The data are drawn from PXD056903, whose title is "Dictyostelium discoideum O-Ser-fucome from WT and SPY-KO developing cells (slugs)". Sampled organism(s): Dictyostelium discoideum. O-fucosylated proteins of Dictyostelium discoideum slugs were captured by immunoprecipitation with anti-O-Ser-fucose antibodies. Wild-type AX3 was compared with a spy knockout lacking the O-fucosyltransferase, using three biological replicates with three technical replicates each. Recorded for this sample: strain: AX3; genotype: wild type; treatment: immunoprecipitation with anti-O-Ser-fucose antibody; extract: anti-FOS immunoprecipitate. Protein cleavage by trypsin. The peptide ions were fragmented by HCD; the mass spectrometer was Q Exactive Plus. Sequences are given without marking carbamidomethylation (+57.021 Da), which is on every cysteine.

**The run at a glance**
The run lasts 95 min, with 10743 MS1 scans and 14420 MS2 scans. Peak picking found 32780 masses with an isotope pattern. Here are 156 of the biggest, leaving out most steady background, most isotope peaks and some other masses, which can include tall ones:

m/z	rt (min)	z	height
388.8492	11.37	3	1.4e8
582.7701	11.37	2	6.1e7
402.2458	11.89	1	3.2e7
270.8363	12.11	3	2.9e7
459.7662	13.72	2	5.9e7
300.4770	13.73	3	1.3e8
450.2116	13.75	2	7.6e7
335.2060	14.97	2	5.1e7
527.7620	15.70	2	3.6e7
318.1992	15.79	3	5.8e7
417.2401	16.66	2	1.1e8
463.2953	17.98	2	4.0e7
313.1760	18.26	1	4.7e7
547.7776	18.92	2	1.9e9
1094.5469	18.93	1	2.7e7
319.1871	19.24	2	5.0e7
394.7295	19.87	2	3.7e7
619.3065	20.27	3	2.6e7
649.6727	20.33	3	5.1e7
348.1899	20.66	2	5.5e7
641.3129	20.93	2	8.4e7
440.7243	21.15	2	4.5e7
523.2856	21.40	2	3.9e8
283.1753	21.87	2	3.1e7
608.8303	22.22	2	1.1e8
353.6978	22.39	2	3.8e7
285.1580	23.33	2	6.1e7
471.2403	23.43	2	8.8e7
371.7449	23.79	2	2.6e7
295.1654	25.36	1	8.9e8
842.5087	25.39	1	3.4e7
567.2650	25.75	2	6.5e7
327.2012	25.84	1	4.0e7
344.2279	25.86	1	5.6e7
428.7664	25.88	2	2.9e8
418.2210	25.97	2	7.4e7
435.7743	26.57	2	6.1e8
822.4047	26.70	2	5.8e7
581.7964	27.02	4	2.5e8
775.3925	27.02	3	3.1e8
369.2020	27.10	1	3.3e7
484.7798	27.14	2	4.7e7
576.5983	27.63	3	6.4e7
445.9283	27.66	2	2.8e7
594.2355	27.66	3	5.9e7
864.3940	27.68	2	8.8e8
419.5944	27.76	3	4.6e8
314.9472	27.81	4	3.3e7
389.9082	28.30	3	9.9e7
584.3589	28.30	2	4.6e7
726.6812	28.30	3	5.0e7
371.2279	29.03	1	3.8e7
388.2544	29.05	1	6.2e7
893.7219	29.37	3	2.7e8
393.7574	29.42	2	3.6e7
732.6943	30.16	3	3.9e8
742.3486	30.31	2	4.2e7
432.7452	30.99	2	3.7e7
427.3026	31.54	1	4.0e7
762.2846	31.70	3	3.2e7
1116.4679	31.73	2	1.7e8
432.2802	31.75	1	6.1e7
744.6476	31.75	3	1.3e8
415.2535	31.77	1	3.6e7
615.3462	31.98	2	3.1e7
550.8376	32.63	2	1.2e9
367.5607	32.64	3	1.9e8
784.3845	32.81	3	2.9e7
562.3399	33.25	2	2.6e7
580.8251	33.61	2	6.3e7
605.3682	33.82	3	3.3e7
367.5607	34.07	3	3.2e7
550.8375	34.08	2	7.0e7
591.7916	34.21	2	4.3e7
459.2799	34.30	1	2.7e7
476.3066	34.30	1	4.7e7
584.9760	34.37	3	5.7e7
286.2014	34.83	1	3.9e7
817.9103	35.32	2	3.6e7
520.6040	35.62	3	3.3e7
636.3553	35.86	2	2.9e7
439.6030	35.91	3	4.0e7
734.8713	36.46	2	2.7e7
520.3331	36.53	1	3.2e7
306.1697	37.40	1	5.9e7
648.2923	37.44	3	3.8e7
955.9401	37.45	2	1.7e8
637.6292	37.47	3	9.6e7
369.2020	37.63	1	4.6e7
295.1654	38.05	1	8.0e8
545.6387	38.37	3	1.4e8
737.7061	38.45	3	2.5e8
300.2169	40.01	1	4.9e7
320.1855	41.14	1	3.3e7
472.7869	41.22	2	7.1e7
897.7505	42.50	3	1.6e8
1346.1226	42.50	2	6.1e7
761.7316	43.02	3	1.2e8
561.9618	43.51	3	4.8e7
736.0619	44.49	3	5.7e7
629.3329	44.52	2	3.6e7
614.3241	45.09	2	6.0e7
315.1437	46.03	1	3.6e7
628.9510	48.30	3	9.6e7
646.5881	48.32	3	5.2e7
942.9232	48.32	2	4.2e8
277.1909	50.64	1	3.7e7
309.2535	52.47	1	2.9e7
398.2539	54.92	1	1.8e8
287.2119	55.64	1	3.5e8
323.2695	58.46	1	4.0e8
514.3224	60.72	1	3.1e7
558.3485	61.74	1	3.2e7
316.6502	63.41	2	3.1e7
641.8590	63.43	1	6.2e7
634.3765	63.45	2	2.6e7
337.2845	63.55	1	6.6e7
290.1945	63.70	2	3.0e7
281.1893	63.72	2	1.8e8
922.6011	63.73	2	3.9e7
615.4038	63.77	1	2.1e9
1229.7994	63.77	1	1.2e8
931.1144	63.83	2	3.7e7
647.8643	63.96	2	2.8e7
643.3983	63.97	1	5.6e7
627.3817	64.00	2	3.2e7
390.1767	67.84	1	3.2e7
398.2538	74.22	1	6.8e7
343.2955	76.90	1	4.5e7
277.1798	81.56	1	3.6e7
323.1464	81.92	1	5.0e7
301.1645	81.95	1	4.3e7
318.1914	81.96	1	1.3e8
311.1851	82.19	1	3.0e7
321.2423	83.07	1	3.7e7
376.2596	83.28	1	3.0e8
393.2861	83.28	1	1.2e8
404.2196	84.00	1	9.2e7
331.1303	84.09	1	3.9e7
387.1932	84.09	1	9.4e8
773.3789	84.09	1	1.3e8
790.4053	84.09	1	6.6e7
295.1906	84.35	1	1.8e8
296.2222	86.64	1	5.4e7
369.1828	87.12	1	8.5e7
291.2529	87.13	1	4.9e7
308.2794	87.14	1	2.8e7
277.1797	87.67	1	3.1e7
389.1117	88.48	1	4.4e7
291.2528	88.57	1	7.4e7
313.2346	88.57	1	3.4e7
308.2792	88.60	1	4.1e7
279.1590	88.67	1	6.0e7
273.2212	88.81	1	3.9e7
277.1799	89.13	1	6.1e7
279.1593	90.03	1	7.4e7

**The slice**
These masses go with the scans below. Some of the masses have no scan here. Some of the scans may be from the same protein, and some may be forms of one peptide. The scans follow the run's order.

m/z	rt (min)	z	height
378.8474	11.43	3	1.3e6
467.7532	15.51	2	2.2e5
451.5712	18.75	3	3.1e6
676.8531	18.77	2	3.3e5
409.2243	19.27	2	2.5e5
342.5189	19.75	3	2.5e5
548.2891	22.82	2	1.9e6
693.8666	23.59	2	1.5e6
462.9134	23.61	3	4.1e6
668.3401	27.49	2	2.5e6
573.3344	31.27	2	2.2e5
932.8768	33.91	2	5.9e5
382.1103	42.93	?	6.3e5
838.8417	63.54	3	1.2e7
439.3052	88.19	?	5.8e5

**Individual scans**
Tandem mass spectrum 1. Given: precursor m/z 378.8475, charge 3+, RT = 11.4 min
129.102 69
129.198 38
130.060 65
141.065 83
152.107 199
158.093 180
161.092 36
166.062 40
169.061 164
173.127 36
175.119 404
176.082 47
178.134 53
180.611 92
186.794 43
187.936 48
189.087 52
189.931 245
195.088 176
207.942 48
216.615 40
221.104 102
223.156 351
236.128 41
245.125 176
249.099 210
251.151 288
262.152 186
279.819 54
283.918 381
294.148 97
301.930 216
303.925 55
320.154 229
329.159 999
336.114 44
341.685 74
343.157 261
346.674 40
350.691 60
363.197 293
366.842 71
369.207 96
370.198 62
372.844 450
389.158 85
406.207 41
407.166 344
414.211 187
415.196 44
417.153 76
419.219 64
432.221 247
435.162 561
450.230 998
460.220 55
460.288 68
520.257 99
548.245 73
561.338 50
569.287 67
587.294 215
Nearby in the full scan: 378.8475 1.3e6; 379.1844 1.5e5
First choice: (pyro)-QGEHLHSTSR
ID confidence: very strong
From: Comitin (comA, Q03380)
Ions assigned: 175.119 -> y1, 262.152 -> y2, 363.197 -> y3, 450.230 -> y4, 587.294 -> y5, 294.148 -> y5^2, 350.691 -> y6^2, 419.219 -> y7^2, 169.061 -> b2, 435.162 -> b4, 548.245 -> b5, 343.157 -> b6^2, 158.093 -> y1-NH3, 245.125 -> y2-NH3, 432.221 -> y4-H2O, 216.615 -> y4-H2O^2, 341.685 -> y6-H2O^2, 417.153 -> b4-H2O, 141.065 -> a2, 407.166 -> a4, 372.844 -> precursor-H2O^3, 161.092 -> ST-CO internal, 189.087 -> ST internal, 223.156 -> HL-CO internal, 251.151 -> HL internal

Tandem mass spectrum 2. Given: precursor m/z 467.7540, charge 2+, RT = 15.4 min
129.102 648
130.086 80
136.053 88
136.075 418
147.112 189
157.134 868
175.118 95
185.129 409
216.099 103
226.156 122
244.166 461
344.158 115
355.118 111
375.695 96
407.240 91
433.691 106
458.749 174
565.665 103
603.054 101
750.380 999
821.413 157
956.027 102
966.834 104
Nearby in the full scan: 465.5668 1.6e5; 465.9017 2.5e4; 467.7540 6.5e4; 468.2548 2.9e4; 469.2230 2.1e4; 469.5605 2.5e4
First choice: LASQQYPK
ID confidence: strong
From: Uncharacterized protein (DDB_G0290395, Q54G54)
Ions assigned: 147.112 -> y1, 244.166 -> y2, 750.380 -> y6, 375.695 -> y6^2, 821.413 -> y7, 185.129 -> b2, 129.102 -> y1-H2O, 130.086 -> y1-NH3, 226.156 -> y2-H2O, 157.134 -> a2, 458.749 -> precursor-H2O^2, 216.099 -> SQ internal, 344.158 -> SQQ internal, 136.075 -> Y immonium

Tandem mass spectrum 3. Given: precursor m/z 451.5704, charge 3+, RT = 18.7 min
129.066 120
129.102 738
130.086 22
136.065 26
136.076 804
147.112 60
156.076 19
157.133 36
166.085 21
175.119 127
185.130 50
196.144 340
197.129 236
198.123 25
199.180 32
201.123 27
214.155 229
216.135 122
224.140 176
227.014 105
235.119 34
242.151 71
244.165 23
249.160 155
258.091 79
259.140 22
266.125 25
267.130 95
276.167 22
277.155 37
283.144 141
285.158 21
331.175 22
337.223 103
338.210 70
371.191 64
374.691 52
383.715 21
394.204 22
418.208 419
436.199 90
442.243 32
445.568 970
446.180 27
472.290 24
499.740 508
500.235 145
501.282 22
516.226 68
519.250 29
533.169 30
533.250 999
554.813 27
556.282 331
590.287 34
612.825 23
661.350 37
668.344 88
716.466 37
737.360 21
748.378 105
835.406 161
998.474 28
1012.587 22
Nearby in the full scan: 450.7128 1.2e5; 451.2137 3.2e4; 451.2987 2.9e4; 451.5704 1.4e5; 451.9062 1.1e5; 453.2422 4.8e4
First choice: QILYSSKPCTR
ID confidence: very strong
From: Comitin (comA, Q03380)
Ions assigned: 175.119 -> y1, 276.167 -> y2, 436.199 -> y3, 533.250 -> y4, 267.130 -> y4^2, 661.350 -> y5, 331.175 -> y5^2, 748.378 -> y6, 374.691 -> y6^2, 835.406 -> y7, 418.208 -> y7^2, 998.474 -> y8, 499.740 -> y8^2, 556.282 -> y9^2, 371.191 -> y9^3, 612.825 -> y10^2, 242.151 -> b2, 259.140 -> y2-NH3, 516.226 -> y4-NH3, 224.140 -> b2-H2O, 337.223 -> b3-H2O, 338.210 -> b3-NH3, 214.155 -> a2, 445.568 -> precursor-H2O^3, 198.123 -> SK-H2O internal, 216.135 -> SK internal, 249.160 -> LY-CO internal, 258.091 -> PC internal, 277.155 -> LY internal, 136.076 -> Y immonium

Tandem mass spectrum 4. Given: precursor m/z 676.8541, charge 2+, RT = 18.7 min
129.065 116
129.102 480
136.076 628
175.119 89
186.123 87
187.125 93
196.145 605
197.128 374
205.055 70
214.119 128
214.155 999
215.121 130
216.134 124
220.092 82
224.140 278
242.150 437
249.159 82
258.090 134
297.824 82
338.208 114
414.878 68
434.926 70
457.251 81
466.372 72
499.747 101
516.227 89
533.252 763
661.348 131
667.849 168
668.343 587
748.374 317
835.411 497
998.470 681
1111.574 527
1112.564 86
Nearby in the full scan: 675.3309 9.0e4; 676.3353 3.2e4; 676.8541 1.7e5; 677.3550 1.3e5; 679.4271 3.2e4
The same neutral mass as scan 3, at another charge and at about the same time. The peaks in common include scan 3's b2, y1, y4, y5, y6, y7, y8 and y8^2.
First choice: QILYSSKPCTR
ID confidence: very strong
From: Comitin (comA, Q03380)
Ions assigned: 175.119 -> y1, 533.252 -> y4, 661.348 -> y5, 748.374 -> y6, 835.411 -> y7, 998.470 -> y8, 499.747 -> y8^2, 1111.574 -> y9, 242.150 -> b2, 516.227 -> y4-NH3, 224.140 -> b2-H2O, 338.208 -> b3-NH3, 214.155 -> a2, 667.849 -> precursor-H2O^2, 668.343 -> precursor-NH3^2, 216.134 -> SK internal, 258.090 -> PC internal, 136.076 -> Y immonium

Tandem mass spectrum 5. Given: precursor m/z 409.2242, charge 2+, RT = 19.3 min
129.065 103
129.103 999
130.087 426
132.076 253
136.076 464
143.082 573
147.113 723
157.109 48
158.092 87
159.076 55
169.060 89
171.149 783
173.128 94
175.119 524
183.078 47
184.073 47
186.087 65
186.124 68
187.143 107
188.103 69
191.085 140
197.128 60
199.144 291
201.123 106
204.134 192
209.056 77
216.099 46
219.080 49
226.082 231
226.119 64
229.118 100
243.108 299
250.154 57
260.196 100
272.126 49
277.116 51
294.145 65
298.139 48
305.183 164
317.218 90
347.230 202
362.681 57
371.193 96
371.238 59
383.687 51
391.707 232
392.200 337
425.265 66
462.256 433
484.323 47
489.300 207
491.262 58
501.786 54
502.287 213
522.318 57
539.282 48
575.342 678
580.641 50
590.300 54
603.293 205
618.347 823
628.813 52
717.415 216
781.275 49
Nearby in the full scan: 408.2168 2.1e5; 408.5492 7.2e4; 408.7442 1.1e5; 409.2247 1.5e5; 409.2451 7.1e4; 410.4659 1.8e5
First choice: NQLDSIK
ID confidence: weak
Other candidates: NQIDSIK, weak
I/L variants: identical fragment masses.
From: NF-X1-type zinc finger-containing protein (DDB_G0278761, Q54XT3)
Ions assigned under the best match: 147.113 -> y1, 260.196 -> y2, 347.230 -> y3, 462.256 -> y4, 575.342 -> y5, 243.108 -> b2, 129.103 -> y1-H2O, 130.087 -> y1-NH3, 226.082 -> b2-NH3

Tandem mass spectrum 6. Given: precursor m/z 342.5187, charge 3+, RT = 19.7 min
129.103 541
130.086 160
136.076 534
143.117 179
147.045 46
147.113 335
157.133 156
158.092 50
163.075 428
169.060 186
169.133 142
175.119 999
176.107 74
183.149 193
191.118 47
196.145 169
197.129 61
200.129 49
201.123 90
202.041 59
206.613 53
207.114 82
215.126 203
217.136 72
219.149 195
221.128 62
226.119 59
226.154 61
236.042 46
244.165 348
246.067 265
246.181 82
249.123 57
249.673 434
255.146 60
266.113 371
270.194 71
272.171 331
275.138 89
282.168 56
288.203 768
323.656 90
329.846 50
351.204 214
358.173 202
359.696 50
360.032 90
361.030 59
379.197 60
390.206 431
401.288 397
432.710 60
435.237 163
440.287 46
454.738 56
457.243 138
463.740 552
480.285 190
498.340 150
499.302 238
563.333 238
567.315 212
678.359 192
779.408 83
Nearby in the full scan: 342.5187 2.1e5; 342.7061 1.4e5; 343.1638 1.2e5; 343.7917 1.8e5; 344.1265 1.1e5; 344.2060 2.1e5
First choice: VFTDKYPR
ID confidence: very strong
From: Uracil phosphoribosyltransferase (uprt, Q55GQ6)
Ions assigned: 175.119 -> y1, 272.171 -> y2, 435.237 -> y3, 563.333 -> y4, 282.168 -> y4^2, 678.359 -> y5, 779.408 -> y6, 390.206 -> y6^2, 463.740 -> y7^2, 158.092 -> y1-NH3, 255.146 -> y2-NH3, 454.738 -> y7-H2O^2, 219.149 -> a2, 136.076 -> Y immonium
Another precursor seems to contribute: KNDVSSFVK (3+), giving 147.113 -> y1, 246.181 -> y2, 358.173 -> b3, 457.243 -> b4, 480.285 -> y4, 567.315 -> y5

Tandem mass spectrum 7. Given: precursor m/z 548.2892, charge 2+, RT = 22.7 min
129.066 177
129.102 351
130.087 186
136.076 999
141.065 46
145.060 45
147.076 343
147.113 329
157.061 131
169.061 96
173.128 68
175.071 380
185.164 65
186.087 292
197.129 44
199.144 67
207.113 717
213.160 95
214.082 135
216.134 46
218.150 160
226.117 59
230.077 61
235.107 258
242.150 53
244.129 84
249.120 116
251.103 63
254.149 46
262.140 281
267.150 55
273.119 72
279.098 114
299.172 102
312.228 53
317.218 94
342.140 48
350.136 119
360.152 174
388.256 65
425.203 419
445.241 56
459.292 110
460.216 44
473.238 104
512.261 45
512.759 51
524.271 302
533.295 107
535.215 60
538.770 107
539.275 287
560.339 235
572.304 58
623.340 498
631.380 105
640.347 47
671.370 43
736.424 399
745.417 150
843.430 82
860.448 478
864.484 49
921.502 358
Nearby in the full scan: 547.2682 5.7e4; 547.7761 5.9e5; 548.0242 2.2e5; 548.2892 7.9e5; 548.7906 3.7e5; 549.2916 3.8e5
First choice: SSGQIVVYDK
ID confidence: very strong
From: Comitin (comA, Q03380)
Ions assigned: 147.113 -> y1, 262.140 -> y2, 425.203 -> y3, 524.271 -> y4, 623.340 -> y5, 736.424 -> y6, 864.484 -> y7, 921.502 -> y8, 175.071 -> b2, 360.152 -> b4, 473.238 -> b5, 572.304 -> b6, 671.370 -> b7, 129.102 -> y1-H2O, 130.087 -> y1-NH3, 244.129 -> y2-H2O, 157.061 -> b2-H2O, 214.082 -> b3-H2O, 342.140 -> b4-H2O, 147.076 -> a2, 445.241 -> a5, 145.060 -> SG internal, 185.164 -> IV-CO internal, 186.087 -> GQ internal, 199.144 -> VV internal, 213.160 -> IV internal, 242.150 -> QI internal, 251.103 -> YD-CO internal, 273.119 -> SGQ internal, 279.098 -> YD internal, 299.172 -> GQI internal, 312.228 -> IVV internal, 136.076 -> Y immonium

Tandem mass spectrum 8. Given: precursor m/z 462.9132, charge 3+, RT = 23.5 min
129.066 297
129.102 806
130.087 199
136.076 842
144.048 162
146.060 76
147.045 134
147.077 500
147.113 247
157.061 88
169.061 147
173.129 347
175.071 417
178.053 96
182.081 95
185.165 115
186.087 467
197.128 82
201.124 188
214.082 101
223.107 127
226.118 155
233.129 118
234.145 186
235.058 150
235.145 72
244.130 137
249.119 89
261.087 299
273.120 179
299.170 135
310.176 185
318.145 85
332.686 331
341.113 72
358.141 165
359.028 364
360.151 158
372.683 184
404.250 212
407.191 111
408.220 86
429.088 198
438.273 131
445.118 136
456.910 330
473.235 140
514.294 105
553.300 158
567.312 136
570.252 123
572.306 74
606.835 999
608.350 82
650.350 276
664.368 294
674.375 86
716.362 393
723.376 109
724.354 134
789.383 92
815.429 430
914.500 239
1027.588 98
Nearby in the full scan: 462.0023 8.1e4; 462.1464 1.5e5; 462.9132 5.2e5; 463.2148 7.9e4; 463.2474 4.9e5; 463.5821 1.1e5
Against scan 7, this peptide measures about 291.15 Da heavier. Recurring here: that scan's b2, b4, b5, b6 and y1. Moved by the same mass: that scan's y2 to 553.300 (y4 here), y3 to 716.362 (y5 here), y4 to 815.429 (y6 here), y5 to 914.500 (y7 here), y6 to 1027.588 (y8 here).
First choice: SSGQIVVYDKYK
ID confidence: very strong
From: Comitin (comA, Q03380)
Ions assigned: 147.113 -> y1, 310.176 -> y2, 438.273 -> y3, 553.300 -> y4, 716.362 -> y5, 815.429 -> y6, 408.220 -> y6^2, 914.500 -> y7, 1027.588 -> y8, 514.294 -> y8^2, 606.835 -> y10^2, 650.350 -> y11^2, 175.071 -> b2, 360.151 -> b4, 473.235 -> b5, 572.306 -> b6, 129.102 -> y1-H2O, 130.087 -> y1-NH3, 157.061 -> b2-H2O, 214.082 -> b3-H2O, 147.077 -> a2, 456.910 -> precursor-H2O^3, 186.087 -> GQ internal, 244.130 -> DK internal, 273.120 -> SGQ internal, 299.170 -> GQI internal, 407.191 -> YDK internal, 570.252 -> YDKY internal, 136.076 -> Y immonium

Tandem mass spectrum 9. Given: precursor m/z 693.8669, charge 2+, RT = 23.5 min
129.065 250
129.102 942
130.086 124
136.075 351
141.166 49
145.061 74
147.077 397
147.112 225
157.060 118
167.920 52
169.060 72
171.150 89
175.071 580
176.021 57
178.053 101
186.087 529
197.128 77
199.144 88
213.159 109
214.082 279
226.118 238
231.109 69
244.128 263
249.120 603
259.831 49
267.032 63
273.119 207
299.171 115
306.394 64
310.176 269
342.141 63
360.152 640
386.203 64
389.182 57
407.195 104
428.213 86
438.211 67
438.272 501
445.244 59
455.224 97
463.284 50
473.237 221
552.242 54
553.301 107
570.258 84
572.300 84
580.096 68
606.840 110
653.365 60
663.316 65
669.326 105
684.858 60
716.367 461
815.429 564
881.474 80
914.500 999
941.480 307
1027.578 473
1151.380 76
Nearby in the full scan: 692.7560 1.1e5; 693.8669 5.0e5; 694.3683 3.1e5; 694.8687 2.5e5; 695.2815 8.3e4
The same neutral mass as scan 8, at another charge and at about the same time. The peaks in common include that scan's y2, y3, y4, y5, y6, y7, y8 and y10^2.
First choice: SSGQIVVYDKYK
ID confidence: very strong
From: Comitin (comA, Q03380)
Ions assigned: 147.112 -> y1, 310.176 -> y2, 438.272 -> y3, 553.301 -> y4, 716.367 -> y5, 815.429 -> y6, 914.500 -> y7, 1027.578 -> y8, 606.840 -> y10^2, 175.071 -> b2, 360.152 -> b4, 473.237 -> b5, 572.300 -> b6, 129.102 -> y1-H2O, 130.086 -> y1-NH3, 157.060 -> b2-H2O, 214.082 -> b3-H2O, 342.141 -> b4-H2O, 455.224 -> b5-H2O, 653.365 -> b7-H2O, 147.077 -> a2, 445.244 -> a5, 684.858 -> precursor-H2O^2, 145.061 -> SG internal, 171.150 -> VV-CO internal, 186.087 -> GQ internal, 199.144 -> VV internal, 213.159 -> IV internal, 244.128 -> DK internal, 273.119 -> SGQ internal, 299.171 -> GQI internal, 386.203 -> SGQI internal, 407.195 -> YDK internal, 570.258 -> YDKY internal, 136.075 -> Y immonium

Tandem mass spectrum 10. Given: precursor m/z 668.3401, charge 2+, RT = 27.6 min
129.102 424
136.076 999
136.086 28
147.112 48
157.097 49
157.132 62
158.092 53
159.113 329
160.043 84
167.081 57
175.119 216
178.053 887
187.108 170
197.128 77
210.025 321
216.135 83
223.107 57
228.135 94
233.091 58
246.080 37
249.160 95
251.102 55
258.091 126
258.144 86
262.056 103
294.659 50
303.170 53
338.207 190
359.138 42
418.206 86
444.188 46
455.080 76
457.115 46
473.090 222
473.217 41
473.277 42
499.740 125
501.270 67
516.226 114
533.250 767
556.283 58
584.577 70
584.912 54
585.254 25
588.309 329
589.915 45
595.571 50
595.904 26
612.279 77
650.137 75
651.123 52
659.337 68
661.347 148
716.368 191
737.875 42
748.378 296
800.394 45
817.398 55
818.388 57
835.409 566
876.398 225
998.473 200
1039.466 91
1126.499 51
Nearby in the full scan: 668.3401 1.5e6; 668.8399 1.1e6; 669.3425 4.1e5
Against scan 3, this peptide measures about 17.02 Da lighter. Shared peaks include that scan's y4, y5, y6, y7, y7^2, y8, y8^2 and y9^2.
First choice: (pyro)-QILYSSKPCTR
ID confidence: very strong
From: Comitin (comA, Q03380)
Ions assigned: 175.119 -> y1, 533.250 -> y4, 661.347 -> y5, 748.378 -> y6, 835.409 -> y7, 418.206 -> y7^2, 998.473 -> y8, 499.740 -> y8^2, 556.283 -> y9^2, 338.207 -> b3, 501.270 -> b4, 588.309 -> b5, 158.092 -> y1-NH3, 516.226 -> y4-NH3, 817.398 -> y7-H2O, 818.388 -> y7-NH3, 197.128 -> a2, 473.277 -> a4, 659.337 -> precursor-H2O^2, 216.135 -> SK internal, 223.107 -> YS-CO internal, 233.091 -> YS-H2O internal, 251.102 -> YS internal, 258.091 -> PC internal, 359.138 -> PCT internal, 473.217 -> SKPC internal, 136.076 -> Y immonium

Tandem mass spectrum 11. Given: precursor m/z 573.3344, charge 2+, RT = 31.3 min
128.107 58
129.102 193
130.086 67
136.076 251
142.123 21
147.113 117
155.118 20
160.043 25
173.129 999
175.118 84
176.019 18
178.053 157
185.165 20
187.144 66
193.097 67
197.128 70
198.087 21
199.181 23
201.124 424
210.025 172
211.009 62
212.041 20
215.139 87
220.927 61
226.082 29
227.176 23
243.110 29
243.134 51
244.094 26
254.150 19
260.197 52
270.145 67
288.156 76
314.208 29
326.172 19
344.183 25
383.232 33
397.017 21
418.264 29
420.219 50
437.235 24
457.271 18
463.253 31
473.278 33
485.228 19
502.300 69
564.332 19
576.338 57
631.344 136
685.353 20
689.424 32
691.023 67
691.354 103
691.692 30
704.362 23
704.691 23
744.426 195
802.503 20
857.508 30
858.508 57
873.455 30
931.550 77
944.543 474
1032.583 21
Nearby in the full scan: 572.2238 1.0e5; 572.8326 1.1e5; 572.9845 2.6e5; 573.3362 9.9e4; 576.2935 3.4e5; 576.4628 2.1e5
First choice: TVSLIENQLK picked at isotope +1
ID confidence: very strong
From: Uncharacterized protein (DDB_G0272576, Q556N3)
Ions assigned: 147.113 -> y1, 260.197 -> y2, 502.300 -> y4, 631.344 -> y5, 744.426 -> y6, 857.508 -> y7, 944.543 -> y8, 201.124 -> b2, 288.156 -> b3, 129.102 -> y1-H2O, 130.086 -> y1-NH3, 270.145 -> b3-H2O, 383.232 -> b4-H2O, 173.129 -> a2, 199.181 -> LI-CO internal, 215.139 -> IE-CO internal, 226.082 -> EN-H2O internal, 227.176 -> LI internal, 243.110 -> NQ internal, 243.134 -> IE internal, 244.094 -> EN internal, 314.208 -> SLI internal, 858.508 -> y7 isotope

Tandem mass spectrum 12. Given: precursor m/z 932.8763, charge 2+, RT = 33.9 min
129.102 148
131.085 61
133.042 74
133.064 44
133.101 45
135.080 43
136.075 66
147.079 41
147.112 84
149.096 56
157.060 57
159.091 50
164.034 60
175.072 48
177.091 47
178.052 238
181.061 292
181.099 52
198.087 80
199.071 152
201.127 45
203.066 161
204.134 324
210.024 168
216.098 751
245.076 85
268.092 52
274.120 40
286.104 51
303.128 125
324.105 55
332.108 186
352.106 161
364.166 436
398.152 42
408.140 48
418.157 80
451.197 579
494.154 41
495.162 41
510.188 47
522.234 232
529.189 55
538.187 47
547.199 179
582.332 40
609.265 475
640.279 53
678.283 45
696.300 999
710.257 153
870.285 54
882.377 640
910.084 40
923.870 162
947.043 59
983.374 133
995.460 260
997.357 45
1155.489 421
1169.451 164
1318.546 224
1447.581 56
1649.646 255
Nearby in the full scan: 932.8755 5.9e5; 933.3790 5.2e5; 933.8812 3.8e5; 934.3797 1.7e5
First choice: SQSDEYCLWSSASCGK
ID confidence: very strong
From: Comitin (comA, Q03380)
Ions assigned: 147.112 -> y1, 204.134 -> y2, 364.166 -> y3, 451.197 -> y4, 522.234 -> y5, 609.265 -> y6, 696.300 -> y7, 882.377 -> y8, 995.460 -> y9, 1155.489 -> y10, 1318.546 -> y11, 1447.581 -> y12, 1649.646 -> y14, 216.098 -> b2, 303.128 -> b3, 418.157 -> b4, 547.199 -> b5, 710.257 -> b6, 870.285 -> b7, 983.374 -> b8, 1169.451 -> b9, 129.102 -> y1-H2O, 678.283 -> y7-H2O, 198.087 -> b2-H2O, 199.071 -> b2-NH3, 286.104 -> b3-NH3, 529.189 -> b5-H2O, 923.870 -> precursor-H2O^2, 157.060 -> SS-H2O internal, 175.072 -> SS internal, 203.066 -> SD internal, 245.076 -> DE internal, 274.120 -> CL internal, 332.108 -> SDE internal, 408.140 -> DEY internal, 133.042 -> C(cam) immonium, 136.075 -> Y immonium, 159.091 -> W immonium

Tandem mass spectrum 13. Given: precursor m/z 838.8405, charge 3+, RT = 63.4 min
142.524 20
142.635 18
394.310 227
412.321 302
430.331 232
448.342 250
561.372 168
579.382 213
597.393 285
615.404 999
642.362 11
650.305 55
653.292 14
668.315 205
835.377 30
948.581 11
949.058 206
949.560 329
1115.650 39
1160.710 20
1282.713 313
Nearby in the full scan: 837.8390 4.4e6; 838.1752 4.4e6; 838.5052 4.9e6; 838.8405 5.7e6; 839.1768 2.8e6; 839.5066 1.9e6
First choice: unassigned

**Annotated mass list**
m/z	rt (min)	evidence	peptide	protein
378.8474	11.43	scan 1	(pyro)-QGEHLHSTSR	comA
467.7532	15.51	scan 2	LASQQYPK	Uncharacterized protein (Q54G54)
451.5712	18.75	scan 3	QILYSSKPCTR	comA
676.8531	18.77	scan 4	QILYSSKPCTR	comA
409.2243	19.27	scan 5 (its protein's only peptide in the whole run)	NQLDSIK (I or L uncertain)	NF-X1-type zinc finger-containing protein (Q54XT3) (rests on one peptide)
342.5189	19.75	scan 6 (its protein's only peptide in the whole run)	VFTDKYPR	uprt (rests on one peptide)
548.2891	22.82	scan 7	SSGQIVVYDK	comA
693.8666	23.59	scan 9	SSGQIVVYDKYK	comA
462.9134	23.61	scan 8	SSGQIVVYDKYK	comA
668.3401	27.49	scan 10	(pyro)-QILYSSKPCTR	comA
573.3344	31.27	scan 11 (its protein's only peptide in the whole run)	TVSLIENQLK picked at isotope +1	Uncharacterized protein (Q556N3) (rests on one peptide)
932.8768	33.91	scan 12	SQSDEYCLWSSASCGK	comA
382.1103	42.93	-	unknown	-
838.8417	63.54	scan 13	unknown	-
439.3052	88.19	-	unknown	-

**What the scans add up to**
- Scans 1, 3, 4, 7, 8, 9, 10 and 12: 5 peptides of Comitin (comA, Q03380). These scans cover residues 6-15, 44-59 and 104-126 of its 185 residues.